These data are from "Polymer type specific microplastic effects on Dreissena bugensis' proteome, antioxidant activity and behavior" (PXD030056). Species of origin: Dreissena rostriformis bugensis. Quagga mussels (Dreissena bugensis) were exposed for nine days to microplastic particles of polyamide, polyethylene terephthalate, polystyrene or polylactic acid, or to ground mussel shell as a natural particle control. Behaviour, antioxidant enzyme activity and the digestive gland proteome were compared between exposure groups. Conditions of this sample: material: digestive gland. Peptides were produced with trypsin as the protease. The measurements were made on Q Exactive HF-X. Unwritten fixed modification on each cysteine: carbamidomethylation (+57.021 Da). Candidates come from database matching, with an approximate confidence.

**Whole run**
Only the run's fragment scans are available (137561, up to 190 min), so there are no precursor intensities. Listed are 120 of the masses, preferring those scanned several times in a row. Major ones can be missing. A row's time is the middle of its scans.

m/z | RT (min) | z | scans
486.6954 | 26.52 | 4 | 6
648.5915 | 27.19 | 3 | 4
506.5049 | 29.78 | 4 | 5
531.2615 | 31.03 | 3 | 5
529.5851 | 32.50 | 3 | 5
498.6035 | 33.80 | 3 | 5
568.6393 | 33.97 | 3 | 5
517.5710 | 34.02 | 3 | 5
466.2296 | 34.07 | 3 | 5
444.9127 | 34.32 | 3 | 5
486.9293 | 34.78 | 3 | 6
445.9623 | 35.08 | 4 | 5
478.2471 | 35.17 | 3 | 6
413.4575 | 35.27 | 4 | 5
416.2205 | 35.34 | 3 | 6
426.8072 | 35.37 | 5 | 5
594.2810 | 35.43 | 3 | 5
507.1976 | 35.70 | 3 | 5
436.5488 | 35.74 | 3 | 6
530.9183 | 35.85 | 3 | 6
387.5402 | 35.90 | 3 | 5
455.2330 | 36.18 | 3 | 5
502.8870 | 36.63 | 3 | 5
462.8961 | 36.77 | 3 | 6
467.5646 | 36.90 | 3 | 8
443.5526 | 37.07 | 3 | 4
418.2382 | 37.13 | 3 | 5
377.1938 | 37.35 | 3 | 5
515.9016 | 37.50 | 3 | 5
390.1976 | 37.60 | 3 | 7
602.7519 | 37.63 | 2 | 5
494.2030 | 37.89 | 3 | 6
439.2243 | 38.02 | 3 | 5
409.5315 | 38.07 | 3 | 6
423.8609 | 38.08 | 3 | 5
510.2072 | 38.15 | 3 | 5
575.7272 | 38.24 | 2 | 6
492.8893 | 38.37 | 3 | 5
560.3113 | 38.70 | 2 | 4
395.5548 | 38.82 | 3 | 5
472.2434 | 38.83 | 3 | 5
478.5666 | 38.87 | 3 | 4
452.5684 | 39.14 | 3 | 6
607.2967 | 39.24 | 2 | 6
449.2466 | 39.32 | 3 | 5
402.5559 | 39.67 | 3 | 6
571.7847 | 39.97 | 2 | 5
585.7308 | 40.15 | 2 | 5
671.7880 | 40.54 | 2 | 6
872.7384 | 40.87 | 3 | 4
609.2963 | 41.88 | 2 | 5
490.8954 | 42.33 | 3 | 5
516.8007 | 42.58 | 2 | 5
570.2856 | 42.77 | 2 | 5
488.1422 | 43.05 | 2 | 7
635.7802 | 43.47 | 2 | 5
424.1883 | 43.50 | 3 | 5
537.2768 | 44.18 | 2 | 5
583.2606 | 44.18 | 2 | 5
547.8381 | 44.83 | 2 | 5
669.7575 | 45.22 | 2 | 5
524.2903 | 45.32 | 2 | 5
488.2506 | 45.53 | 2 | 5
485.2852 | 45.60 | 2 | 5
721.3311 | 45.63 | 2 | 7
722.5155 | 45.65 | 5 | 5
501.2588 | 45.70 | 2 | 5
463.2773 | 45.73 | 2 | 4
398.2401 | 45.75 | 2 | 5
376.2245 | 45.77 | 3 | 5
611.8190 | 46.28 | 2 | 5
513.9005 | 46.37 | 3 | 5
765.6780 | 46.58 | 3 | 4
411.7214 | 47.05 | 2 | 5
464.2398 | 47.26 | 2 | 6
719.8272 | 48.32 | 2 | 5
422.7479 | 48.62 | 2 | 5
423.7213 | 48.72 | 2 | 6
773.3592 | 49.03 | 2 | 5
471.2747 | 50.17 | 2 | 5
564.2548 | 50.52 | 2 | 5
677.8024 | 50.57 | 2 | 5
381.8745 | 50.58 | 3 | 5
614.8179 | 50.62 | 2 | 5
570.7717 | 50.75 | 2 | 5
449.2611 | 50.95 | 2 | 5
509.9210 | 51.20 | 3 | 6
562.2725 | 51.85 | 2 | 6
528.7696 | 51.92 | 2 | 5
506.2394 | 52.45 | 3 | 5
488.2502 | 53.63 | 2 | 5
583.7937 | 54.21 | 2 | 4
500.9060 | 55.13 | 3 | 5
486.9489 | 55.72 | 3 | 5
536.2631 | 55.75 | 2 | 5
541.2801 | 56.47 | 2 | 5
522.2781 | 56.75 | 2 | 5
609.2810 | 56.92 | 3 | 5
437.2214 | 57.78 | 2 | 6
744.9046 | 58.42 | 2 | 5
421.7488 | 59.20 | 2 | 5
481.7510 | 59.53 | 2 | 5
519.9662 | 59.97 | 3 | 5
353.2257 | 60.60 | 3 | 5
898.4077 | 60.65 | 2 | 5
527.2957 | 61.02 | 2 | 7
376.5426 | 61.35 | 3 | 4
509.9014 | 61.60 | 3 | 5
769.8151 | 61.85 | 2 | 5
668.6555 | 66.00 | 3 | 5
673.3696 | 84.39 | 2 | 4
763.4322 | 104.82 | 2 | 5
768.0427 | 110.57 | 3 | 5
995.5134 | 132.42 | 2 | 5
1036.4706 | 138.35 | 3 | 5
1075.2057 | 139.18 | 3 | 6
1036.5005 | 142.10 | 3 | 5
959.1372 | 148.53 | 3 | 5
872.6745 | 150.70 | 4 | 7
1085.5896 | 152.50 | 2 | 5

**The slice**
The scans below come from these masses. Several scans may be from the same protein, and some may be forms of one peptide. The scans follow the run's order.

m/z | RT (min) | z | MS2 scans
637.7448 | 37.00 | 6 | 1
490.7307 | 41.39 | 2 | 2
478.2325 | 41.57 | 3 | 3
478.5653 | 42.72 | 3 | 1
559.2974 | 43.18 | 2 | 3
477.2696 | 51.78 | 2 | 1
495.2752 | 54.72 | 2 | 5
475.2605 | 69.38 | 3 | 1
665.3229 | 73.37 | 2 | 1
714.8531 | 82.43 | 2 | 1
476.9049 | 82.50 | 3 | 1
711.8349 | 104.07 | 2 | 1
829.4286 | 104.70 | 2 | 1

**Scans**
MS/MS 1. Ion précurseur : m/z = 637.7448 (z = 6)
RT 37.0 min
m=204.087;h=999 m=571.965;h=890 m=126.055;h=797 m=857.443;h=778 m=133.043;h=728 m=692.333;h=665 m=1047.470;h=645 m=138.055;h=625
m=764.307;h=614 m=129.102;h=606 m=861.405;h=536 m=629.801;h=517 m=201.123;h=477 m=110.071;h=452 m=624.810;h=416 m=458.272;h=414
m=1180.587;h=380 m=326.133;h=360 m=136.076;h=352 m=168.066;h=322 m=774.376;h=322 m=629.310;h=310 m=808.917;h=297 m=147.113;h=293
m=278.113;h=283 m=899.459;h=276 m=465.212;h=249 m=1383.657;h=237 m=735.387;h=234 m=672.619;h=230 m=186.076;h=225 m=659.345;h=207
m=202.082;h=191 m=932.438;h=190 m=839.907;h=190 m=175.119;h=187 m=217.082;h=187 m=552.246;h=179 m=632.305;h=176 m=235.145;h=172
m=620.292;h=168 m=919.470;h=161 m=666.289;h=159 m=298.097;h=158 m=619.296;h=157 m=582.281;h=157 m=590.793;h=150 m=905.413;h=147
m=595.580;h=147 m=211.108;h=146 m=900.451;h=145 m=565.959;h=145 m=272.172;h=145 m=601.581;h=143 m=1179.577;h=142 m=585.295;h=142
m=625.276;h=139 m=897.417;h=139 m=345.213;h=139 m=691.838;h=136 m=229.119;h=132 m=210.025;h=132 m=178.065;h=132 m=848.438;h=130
Interpretation: unassigned

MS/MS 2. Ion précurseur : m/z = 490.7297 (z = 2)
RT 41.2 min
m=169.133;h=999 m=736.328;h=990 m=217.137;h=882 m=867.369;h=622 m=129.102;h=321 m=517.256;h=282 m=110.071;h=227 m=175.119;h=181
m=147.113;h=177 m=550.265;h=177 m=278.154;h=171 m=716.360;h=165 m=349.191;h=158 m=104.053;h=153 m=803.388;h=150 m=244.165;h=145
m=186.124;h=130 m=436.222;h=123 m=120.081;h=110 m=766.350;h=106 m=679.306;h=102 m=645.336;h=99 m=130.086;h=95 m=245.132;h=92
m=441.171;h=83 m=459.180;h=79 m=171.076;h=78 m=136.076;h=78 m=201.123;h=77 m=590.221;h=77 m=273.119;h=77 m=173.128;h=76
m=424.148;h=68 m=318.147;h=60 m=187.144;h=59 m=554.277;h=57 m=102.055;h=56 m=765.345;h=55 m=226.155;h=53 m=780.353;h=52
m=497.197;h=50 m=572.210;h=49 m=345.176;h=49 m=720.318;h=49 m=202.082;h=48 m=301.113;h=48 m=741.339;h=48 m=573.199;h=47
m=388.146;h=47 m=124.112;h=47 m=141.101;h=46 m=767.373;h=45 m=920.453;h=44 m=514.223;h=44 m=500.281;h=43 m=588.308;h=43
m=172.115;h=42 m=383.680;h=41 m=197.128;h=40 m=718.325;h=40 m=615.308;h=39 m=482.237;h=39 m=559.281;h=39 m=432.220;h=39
Interpretation: IMGENSAMK, probability 99%
Protein: Urocanate hydratase (DPMN_005635, A0A9D4MSN1, Dreissena polymorpha)
Peak assignments: 102.06 [Imm-E], 104.05 [Imm-M], 129.10 [y1-H2O], 130.09 [y1-NH3], 147.11 [y1], 202.08 [internal NS], 217.14 [a2], 245.13 [b2], 273.12 [internal NSA], 278.15 [y2], 301.11 [internal GEN], 349.19 [y3], 388.15 [internal GENS], 436.22 [y4], 550.27 [y5], 679.31 [y6], 718.33 [y7-H2O], 736.33 [y7], 867.37 [y8]

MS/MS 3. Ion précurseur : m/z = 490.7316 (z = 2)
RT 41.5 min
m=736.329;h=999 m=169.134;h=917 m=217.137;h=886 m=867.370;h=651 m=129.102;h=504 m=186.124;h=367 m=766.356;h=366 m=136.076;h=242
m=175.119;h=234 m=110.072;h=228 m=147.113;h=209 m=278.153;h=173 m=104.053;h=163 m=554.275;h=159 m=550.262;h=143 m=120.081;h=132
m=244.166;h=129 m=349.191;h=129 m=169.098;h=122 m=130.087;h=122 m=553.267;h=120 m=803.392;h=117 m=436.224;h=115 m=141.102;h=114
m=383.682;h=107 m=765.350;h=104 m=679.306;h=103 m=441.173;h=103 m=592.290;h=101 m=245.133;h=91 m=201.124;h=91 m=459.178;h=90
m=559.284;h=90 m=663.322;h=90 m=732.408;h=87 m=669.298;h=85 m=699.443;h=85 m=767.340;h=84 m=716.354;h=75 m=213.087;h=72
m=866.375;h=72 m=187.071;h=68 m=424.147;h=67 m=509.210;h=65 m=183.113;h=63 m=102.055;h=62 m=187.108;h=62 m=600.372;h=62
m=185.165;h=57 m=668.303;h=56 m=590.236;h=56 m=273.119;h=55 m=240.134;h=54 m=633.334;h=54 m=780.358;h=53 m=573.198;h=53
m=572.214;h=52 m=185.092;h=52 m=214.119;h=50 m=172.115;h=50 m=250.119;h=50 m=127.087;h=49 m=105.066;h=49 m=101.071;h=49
Same precursor as scan 2 and at about the same time. Recurring here: scan 2's y1, y2, y3, y4, y5, y6, y7 and y8.
Interpretation: IMGENSAMK, probability 99%
Protein: Urocanate hydratase (DPMN_005635, A0A9D4MSN1, Dreissena polymorpha)
Peak assignments: 102.06 [Imm-E], 104.05 [Imm-M], 129.10 [y1-H2O], 130.09 [y1-NH3], 147.11 [y1], 217.14 [a2], 245.13 [b2], 273.12 [internal NSA], 278.15 [y2], 349.19 [y3], 436.22 [y4], 550.26 [y5], 679.31 [y6], 736.33 [y7], 867.37 [y8]

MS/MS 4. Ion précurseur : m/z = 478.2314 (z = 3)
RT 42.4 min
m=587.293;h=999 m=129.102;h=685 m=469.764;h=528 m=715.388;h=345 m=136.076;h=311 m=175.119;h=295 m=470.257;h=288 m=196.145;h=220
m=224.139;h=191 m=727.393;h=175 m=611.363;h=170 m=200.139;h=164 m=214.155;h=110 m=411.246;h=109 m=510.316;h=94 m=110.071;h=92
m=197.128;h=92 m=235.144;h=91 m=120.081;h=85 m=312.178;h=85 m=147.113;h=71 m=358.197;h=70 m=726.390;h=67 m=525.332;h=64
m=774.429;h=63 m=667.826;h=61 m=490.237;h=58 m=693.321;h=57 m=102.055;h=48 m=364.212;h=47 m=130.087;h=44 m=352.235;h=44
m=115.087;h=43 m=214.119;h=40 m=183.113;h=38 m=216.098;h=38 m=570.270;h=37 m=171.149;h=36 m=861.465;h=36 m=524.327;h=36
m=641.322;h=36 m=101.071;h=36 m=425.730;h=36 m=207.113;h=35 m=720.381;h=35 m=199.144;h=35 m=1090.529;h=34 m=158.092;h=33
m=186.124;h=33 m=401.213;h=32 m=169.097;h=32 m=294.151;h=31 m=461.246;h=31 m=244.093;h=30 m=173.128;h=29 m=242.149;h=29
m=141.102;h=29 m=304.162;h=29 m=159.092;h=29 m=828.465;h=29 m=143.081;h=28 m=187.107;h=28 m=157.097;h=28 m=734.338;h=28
Interpretation: VNEDNSYTVVHR, probability 99%
Protein: Copine-3 (DPMN_004583, A0A9D4MSX1, Dreissena polymorpha)
Peak assignments: 102.06 [Imm-E], 110.07 [Imm-H], 136.08 [Imm-Y], 158.09 [y1-NH3], 175.12 [y1], 186.12 [a2], 214.12 [b2], 312.18 [y2], 411.25 [y3], 510.32 [y4], 611.36 [y5], 774.43 [y6], 861.47 [y7], 1090.53 [y9]

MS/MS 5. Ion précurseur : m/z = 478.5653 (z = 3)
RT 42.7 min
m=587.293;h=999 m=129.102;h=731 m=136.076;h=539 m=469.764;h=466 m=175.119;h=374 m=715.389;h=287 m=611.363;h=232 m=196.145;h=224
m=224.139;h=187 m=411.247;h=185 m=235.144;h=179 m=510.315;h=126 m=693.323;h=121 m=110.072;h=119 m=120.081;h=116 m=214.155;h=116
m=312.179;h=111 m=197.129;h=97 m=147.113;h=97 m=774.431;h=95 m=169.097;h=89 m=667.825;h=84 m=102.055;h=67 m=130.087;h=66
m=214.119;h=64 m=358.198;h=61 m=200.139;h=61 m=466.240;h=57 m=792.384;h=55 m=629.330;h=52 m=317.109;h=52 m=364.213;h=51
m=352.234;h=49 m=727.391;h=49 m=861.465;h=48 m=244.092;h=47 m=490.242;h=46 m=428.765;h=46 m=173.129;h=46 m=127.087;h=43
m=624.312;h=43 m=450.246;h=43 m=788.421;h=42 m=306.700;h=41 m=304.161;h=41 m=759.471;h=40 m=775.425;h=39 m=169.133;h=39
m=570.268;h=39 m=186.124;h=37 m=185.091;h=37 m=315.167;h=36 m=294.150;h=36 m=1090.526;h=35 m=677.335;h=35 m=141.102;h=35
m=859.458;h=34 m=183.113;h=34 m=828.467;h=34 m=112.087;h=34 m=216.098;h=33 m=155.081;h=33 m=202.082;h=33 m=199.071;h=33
Interpretation: VNEDNSYTVVHR at M+1, probability 99%
Protein: Copine-3 (DPMN_004583, A0A9D4MSX1, Dreissena polymorpha)
Peak assignments: 102.06 [Imm-E], 110.07 [Imm-H], 112.09 [Imm-R-NH3], 136.08 [Imm-Y], 175.12 [y1], 186.12 [a2], 214.12 [b2], 312.18 [y2], 315.17 [a3], 317.11 [internal DNS], 411.25 [y3], 510.32 [y4], 611.36 [y5], 774.43 [y6], 861.47 [y7], 1090.53 [y9]

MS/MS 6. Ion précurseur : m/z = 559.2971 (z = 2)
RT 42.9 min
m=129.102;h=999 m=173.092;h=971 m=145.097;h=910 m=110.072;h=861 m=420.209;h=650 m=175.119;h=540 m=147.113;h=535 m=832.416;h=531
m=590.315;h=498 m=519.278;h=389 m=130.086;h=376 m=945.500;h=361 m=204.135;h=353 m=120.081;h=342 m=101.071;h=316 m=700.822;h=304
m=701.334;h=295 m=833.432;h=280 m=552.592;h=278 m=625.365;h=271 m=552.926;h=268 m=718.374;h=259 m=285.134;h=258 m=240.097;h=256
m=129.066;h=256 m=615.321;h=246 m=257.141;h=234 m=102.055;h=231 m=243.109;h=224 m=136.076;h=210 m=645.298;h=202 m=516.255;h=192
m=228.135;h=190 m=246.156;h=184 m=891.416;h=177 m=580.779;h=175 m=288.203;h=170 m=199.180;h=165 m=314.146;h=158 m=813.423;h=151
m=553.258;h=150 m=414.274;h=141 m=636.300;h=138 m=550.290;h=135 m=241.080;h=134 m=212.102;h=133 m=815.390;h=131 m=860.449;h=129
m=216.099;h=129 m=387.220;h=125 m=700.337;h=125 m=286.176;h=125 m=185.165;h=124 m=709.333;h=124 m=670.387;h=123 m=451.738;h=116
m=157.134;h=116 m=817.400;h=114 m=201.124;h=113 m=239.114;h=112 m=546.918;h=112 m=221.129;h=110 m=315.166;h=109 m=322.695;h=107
Interpretation: TALNQAVSEGK, probability 99%
Protein: Urocanate hydratase (DPMN_005635, A0A9D4MSN1, Dreissena polymorpha)
Peak assignments: 101.07 [Imm-Q], 102.06 [Imm-E], 129.10 [y1-H2O], 130.09 [y1-NH3], 145.10 [a2], 147.11 [y1], 173.09 [b2], 204.14 [y2], 286.18 [b3], 314.15 [internal NQA], 315.17 [y3-H2O], 420.21 [y4], 519.28 [y5], 550.29 [prec-H2O²⁺], 590.32 [y6], 718.37 [y7], 815.39 [y8-NH3], 832.42 [y8], 945.50 [y9]

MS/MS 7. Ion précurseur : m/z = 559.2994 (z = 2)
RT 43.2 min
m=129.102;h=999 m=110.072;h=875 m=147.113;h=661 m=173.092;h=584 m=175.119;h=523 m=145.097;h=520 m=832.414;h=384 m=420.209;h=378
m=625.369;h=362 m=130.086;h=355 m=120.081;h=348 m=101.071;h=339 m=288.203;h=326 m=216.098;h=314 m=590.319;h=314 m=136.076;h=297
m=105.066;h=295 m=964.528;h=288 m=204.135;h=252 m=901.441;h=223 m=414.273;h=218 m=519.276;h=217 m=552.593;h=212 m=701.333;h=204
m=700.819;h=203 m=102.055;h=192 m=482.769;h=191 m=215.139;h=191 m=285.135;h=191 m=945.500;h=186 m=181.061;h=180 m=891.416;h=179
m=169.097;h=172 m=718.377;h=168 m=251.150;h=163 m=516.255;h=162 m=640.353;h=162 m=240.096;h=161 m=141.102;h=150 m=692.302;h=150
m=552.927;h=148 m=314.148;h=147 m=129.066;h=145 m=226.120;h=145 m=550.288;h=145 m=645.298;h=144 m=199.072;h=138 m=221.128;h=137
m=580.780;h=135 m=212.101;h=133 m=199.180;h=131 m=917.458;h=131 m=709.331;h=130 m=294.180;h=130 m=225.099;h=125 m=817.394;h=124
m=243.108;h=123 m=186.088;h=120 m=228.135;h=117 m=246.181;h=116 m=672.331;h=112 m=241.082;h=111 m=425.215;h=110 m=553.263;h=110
The same precursor as scan 6 and at about the same time. Shared peaks include that scan's y1, y2, y4, y5, y6, y7, y8 and y9.
Interpretation: TALNQAVSEGK, probability 90%
Protein: Urocanate hydratase (DPMN_005635, A0A9D4MSN1, Dreissena polymorpha)
Peak assignments: 101.07 [Imm-Q], 102.06 [Imm-E], 129.10 [y1-H2O], 130.09 [y1-NH3], 145.10 [a2], 147.11 [y1], 173.09 [b2], 204.14 [y2], 314.15 [internal NQA], 420.21 [y4], 519.28 [y5], 550.29 [prec-H2O²⁺], 590.32 [y6], 718.38 [y7], 832.41 [y8], 945.50 [y9]

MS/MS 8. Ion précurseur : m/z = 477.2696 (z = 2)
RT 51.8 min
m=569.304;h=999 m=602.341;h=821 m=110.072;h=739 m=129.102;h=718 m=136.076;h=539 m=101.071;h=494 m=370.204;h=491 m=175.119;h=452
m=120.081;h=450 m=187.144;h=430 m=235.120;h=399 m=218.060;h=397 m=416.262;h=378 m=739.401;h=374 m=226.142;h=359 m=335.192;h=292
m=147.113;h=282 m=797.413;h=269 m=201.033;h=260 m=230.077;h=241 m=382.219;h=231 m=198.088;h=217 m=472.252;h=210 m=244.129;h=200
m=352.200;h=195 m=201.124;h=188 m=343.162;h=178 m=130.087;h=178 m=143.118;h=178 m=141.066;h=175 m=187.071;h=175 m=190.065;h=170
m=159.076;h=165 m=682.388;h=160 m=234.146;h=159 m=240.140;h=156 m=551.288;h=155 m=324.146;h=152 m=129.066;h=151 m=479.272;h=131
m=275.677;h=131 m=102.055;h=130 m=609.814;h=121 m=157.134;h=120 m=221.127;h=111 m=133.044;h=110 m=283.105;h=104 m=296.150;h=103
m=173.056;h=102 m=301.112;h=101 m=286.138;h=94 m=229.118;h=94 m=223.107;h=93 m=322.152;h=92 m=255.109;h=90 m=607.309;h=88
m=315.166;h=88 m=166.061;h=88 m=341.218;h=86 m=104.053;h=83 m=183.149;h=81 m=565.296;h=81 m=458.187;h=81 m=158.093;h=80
Interpretation: TLHWAAVR, probability 50%; TIHWAAVR, probability 50%
Mass alone cannot separate the I and L versions.
Protein: Uncharacterized protein (DPMN_161412, A0A9D4EMN0, Dreissena polymorpha)
Peak assignments for the first candidate: 110.07 [Imm-H], 158.09 [y1-NH3], 175.12 [y1], 187.14 [a2], 352.20 [b3], 370.20 [y6²⁺], 416.26 [y4], 602.34 [y5], 739.40 [y6]
Likely also present: GCADGGIDIPHSTK (3+), giving 147.11 [y1], 218.06 [b2], 335.19 [y3], 472.25 [y4], 569.30 [y5], 682.39 [y6], 797.41 [y7]

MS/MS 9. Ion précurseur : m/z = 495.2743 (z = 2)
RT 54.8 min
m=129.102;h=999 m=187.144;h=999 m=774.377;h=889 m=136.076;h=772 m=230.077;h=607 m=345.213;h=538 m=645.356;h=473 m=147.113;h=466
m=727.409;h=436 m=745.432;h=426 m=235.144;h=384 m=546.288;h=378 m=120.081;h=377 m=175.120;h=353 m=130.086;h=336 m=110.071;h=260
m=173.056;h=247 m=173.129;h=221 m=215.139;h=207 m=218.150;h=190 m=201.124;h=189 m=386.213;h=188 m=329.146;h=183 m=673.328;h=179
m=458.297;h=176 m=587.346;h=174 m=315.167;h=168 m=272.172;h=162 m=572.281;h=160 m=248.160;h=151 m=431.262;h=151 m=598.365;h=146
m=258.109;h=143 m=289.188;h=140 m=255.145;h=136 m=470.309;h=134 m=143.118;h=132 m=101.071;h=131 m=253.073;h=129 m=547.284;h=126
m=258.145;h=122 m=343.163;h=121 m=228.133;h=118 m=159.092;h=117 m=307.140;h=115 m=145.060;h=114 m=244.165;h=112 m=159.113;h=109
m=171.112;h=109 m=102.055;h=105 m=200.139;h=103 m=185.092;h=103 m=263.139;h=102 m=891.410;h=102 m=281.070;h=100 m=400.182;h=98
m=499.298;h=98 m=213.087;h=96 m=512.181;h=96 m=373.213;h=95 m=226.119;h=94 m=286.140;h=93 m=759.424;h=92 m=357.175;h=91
Interpretation: YVDILNPR, probability 75%
Protein: Uncharacterized protein (DPMN_014532, A0A9D4N9C5, Dreissena polymorpha), if the peptide is right
Peak assignments: 136.08 [Imm-Y], 175.12 [y1], 235.14 [a2], 255.15 [y2-NH3], 263.14 [b2], 272.17 [y2], 386.21 [y3], 499.30 [y4], 727.41 [y6]

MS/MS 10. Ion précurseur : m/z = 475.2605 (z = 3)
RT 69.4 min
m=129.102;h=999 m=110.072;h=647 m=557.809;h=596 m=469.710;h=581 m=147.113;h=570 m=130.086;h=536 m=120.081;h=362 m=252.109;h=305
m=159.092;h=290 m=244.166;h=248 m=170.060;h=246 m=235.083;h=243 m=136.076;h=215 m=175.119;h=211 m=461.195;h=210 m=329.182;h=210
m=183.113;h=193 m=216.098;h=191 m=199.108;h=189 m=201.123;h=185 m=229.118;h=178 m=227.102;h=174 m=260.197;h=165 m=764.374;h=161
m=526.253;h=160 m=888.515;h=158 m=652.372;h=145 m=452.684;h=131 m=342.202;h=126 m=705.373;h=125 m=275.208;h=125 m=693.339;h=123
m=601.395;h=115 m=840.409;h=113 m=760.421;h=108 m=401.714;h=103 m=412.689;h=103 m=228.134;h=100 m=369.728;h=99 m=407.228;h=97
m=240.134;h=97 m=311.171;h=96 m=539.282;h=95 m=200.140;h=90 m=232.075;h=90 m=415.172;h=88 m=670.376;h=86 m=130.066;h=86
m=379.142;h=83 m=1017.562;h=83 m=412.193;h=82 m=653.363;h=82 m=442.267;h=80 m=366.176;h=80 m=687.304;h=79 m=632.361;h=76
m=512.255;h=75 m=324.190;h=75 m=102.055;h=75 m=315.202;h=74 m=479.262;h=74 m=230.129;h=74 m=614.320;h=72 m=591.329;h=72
Interpretation: NHYASLHDLIIK, probability 99%
Protein: Proteasome activator complex subunit 3 (DPMN_061931, A0A9D4C8N2, Dreissena polymorpha)
Peak assignments: 110.07 [Imm-H], 129.10 [y1-H2O], 130.09 [y1-NH3], 136.08 [Imm-Y], 147.11 [y1], 235.08 [b2-NH3], 252.11 [b2], 260.20 [y2], 366.18 [internal LHD], 369.73 [y6²⁺], 412.19 [b7²⁺], 415.17 [b3], 461.20 [b8-NH3²⁺], 469.71 [b8²⁺], 479.26 [internal LHDL], 526.25 [b9²⁺], 601.40 [y5]
Likely also present: EVLTNLIPEKQEEVKK (4+), giving 229.12 [b2], 275.21 [y2], 342.20 [b3], 632.36 [y5], 670.38 [b6], 760.42 [y6], 888.52 [y7], 1017.56 [y8]

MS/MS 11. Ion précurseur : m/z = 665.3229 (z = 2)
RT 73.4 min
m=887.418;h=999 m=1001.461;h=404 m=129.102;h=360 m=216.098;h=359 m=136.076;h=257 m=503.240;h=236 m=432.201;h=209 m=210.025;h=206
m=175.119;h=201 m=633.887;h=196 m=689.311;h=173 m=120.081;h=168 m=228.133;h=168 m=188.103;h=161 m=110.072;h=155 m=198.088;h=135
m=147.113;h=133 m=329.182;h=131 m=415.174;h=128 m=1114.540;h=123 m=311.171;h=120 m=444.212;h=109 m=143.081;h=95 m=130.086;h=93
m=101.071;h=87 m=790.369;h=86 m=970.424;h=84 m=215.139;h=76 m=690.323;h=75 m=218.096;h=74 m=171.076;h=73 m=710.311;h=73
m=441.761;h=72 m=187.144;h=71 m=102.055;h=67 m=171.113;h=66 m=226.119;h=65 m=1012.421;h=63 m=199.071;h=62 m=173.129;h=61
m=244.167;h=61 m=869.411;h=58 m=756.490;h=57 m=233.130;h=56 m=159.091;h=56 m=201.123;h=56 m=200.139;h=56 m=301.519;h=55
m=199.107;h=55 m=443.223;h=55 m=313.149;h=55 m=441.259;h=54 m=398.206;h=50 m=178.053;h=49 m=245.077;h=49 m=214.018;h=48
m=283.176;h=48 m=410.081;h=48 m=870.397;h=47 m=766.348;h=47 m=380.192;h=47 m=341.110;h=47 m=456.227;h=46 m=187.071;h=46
Interpretation: NTLNPTWAPCR, probability 99%
Protein: Copine-3 (DPMN_004583, A0A9D4MSX1, Dreissena polymorpha)
Peak assignments: 159.09 [Imm-W], 171.11 [internal PT-CO], 175.12 [y1], 187.14 [internal TL-CO], 188.10 [a2], 198.09 [b2-H2O], 199.07 [b2-NH3], 199.11 [internal PT], 200.14 [internal LN-CO], 215.14 [internal TL], 216.10 [b2], 228.13 [internal LN], 311.17 [b3-H2O], 313.15 [internal NPT], 329.18 [b3], 415.17 [y3-NH3], 432.20 [y3], 443.22 [b4], 444.21 [y7²⁺], 456.23 [internal PTWA], 503.24 [y4], 689.31 [y5], 790.37 [y6], 869.41 [y7-H2O], 870.40 [y7-NH3], 887.42 [y7], 1001.46 [y8], 1114.54 [y9]

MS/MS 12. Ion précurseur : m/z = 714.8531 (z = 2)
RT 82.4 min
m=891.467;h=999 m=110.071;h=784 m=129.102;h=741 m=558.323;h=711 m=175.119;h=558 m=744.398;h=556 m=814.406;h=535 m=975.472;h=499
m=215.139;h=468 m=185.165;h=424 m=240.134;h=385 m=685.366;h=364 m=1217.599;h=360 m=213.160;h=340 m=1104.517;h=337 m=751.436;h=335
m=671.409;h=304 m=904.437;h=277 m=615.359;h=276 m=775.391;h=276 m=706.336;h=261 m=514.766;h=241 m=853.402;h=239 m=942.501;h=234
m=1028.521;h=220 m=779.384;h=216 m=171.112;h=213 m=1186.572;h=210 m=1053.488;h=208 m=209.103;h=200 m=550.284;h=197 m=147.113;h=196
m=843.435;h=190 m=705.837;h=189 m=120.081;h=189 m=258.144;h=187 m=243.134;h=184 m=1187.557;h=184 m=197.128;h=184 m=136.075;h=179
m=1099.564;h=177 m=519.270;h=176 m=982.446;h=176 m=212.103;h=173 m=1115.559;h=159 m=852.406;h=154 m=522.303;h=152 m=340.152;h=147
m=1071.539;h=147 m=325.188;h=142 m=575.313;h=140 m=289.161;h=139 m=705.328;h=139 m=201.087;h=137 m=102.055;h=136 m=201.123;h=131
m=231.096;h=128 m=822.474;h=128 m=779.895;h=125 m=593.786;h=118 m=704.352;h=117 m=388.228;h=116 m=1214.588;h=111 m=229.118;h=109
Interpretation: ELDEKEYFSLR, probability 99%
Protein: Proteasome activator complex subunit 3 (DPMN_061931, A0A9D4C8N2, Dreissena polymorpha)
Peak assignments: 102.06 [a1], 120.08 [Imm-F], 136.08 [Imm-Y], 175.12 [y1], 215.14 [a2], 243.13 [b2], 340.15 [b3-H2O], 522.30 [y4], 593.79 [y9²⁺], 685.37 [y5], 706.34 [prec-NH3²⁺], 814.41 [y6], 942.50 [y7], 1071.54 [y8], 1186.57 [y9]

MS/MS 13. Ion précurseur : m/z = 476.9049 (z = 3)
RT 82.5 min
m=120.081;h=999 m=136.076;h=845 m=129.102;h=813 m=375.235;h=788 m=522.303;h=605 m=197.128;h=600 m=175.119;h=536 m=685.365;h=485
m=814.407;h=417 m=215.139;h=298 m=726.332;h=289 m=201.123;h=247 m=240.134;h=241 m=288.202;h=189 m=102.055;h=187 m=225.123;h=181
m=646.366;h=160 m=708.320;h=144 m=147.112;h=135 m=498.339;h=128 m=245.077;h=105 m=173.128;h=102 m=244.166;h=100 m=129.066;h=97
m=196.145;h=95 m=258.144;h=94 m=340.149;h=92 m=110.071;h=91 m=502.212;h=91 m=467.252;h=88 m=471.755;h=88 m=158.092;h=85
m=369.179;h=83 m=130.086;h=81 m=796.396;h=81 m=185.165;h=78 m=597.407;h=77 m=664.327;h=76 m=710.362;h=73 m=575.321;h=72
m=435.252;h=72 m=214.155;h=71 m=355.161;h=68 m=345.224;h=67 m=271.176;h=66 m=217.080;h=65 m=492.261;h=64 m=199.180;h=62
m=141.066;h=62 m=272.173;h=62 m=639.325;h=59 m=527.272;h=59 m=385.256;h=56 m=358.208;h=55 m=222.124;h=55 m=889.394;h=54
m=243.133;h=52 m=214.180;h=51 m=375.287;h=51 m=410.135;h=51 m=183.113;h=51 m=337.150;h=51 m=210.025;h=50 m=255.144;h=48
The same neutral mass as scan 12, at another charge and at about the same time. The peaks in common include that scan's b2, y1, y4, y5 and y6.
Interpretation: ELDEKEYFSLR, probability 99%
Protein: Proteasome activator complex subunit 3 (DPMN_061931, A0A9D4C8N2, Dreissena polymorpha)
Peak assignments: 102.06 [a1], 120.08 [Imm-F], 136.08 [Imm-Y], 158.09 [y1-NH3], 173.13 [internal SL-CO], 175.12 [y1], 183.11 [internal SL-H2O], 201.12 [internal SL], 215.14 [a2], 217.08 [internal DE-CO], 225.12 [b2-H2O], 240.13 [internal EK-H2O], 243.13 [b2], 245.08 [internal DE], 258.14 [internal EK], 271.18 [y2-NH3], 288.20 [y2], 340.15 [b3-H2O], 358.21 [y3-NH3], 375.24 [y3], 471.76 [y7²⁺], 502.21 [internal DEKE], 522.30 [y4], 527.27 [y8-H2O²⁺], 685.37 [y5], 726.33 [b6-H2O], 796.40 [y6-H2O], 814.41 [y6], 889.39 [b7-H2O]

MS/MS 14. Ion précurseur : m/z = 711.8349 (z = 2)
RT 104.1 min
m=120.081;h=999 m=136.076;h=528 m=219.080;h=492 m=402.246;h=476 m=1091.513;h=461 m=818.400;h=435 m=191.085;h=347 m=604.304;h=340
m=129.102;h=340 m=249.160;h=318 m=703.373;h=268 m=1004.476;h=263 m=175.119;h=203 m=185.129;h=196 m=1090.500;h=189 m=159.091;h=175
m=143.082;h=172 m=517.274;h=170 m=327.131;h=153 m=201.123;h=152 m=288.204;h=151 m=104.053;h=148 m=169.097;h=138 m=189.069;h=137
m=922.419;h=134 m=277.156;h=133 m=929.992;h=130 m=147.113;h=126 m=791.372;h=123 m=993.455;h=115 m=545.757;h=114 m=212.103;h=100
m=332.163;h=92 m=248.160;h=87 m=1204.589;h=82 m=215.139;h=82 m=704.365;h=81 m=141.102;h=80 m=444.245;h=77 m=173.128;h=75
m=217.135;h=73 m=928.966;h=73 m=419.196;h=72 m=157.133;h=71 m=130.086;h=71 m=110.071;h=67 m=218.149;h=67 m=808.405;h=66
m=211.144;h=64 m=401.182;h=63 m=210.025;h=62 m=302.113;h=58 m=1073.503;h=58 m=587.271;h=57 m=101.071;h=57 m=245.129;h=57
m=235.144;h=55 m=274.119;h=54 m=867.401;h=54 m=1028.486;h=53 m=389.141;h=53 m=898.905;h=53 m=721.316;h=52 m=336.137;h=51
Interpretation: SMLSWDVSN(+0.98)GVAR, probability 99%
Protein: Urocanate hydratase (DPMN_005635, A0A9D4MSN1, Dreissena polymorpha)
Peak assignments: 104.05 [Imm-M], 159.09 [Imm-W], 173.13 [internal LS-CO], 175.12 [y1], 191.09 [a2], 201.12 [internal LS], 217.14 [internal ML-CO], 219.08 [b2], 245.13 [internal ML], 274.12 [internal SW], 302.11 [internal WD], 332.16 [b3], 401.18 [b4-H2O], 402.25 [y4], 419.20 [b4], 517.27 [y5], 604.30 [y6], 703.37 [y7], 818.40 [y8], 1004.48 [y9], 1073.50 [y10-H2O], 1091.51 [y10], 1204.59 [y11]

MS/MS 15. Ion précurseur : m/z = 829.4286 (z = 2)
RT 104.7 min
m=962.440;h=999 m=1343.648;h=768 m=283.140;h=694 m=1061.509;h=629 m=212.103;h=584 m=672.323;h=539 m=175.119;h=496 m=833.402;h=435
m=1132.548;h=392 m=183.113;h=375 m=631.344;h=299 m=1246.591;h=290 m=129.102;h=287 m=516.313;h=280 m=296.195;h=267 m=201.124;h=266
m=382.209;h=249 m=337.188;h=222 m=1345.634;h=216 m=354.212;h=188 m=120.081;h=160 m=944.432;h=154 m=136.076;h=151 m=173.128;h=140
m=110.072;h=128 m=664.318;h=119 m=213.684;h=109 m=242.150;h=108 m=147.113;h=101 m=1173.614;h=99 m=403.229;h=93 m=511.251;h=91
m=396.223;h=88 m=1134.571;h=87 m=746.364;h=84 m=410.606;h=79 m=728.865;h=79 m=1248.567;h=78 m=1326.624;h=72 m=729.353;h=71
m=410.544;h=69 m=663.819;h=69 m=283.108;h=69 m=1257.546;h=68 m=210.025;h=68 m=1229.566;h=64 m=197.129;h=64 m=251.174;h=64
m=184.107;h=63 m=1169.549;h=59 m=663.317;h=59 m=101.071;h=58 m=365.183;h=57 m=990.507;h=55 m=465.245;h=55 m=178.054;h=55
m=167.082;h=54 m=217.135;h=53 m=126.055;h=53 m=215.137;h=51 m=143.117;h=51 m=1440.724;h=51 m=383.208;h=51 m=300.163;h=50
Interpretation: VTLPNAVESDDILDR at M+1, probability 99%
Protein: Urocanate hydratase (DPMN_005635, A0A9D4MSN1, Dreissena polymorpha)
Peak assignments: 173.13 [a2], 175.12 [y1], 183.11 [b2-H2O], 184.11 [internal PN-CO], 197.13 [internal TL-H2O], 201.12 [b2], 212.10 [internal PN], 215.14 [internal TL], 283.14 [internal PNA], 296.20 [b3-H2O], 382.21 [internal PNAV], 396.22 [internal LPNA], 403.23 [y3], 511.25 [internal PNAVE], 516.31 [y4], 631.34 [y5], 663.32 [y12-H2O²⁺], 663.82 [y12-NH3²⁺], 664.32 [y12-NH3²⁺ isotope], 672.32 [y12²⁺], 728.87 [y13²⁺], 746.36 [y6], 833.40 [y7], 944.43 [y8-H2O], 962.44 [y8], 1061.51 [y9], 1132.55 [y10], 1229.57 [y11-NH3], 1246.59 [y11], 1326.62 [y12-NH3], 1343.65 [y12]

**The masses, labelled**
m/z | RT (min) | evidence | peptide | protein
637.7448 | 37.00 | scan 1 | not assigned | -
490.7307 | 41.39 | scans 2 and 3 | IMGENSAMK | Urocanate hydratase (A0A9D4MSN1)
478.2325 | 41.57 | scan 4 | VNEDNSYTVVHR | Copine-3 (A0A9D4MSX1)
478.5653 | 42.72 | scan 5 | VNEDNSYTVVHR at M+1 | Copine-3 (A0A9D4MSX1)
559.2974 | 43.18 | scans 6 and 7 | TALNQAVSEGK | Urocanate hydratase (A0A9D4MSN1)
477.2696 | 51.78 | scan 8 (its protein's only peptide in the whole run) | TLHWAAVR (I or L uncertain) | Uncharacterized protein (A0A9D4EMN0) (rests on one peptide)
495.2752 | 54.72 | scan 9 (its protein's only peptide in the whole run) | YVDILNPR (uncertain) | Uncharacterized protein (A0A9D4N9C5), if the peptide is right (rests on one peptide)
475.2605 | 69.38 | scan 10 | NHYASLHDLIIK | Proteasome activator complex subunit 3 (A0A9D4C8N2)
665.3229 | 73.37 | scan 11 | NTLNPTWAPCR | Copine-3 (A0A9D4MSX1)
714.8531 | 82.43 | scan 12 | ELDEKEYFSLR | Proteasome activator complex subunit 3 (A0A9D4C8N2)
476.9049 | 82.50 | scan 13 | ELDEKEYFSLR | Proteasome activator complex subunit 3 (A0A9D4C8N2)
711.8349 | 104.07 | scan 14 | SMLSWDVSN(+0.98)GVAR | Urocanate hydratase (A0A9D4MSN1)
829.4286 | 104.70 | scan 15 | VTLPNAVESDDILDR at M+1 | Urocanate hydratase (A0A9D4MSN1)

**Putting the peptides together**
- Scans 2, 3, 6, 7, 14 and 15: 4 peptides of Urocanate hydratase (DPMN_005635, A0A9D4MSN1, Dreissena polymorpha). These scans cover residues 525-535, 622-634 and 650-673 of its 677 residues.
- Scans 4, 5 and 11: 2 peptides of Copine-3 (DPMN_004583, A0A9D4MSX1, Dreissena polymorpha). These scans cover residues 179-190 and 196-206 of its 552 residues.
- Scans 10, 12 and 13: 2 peptides of Proteasome activator complex subunit 3 (DPMN_061931, A0A9D4C8N2, Dreissena polymorpha). These scans cover residues 211-221 and 229-240 of its 257 residues.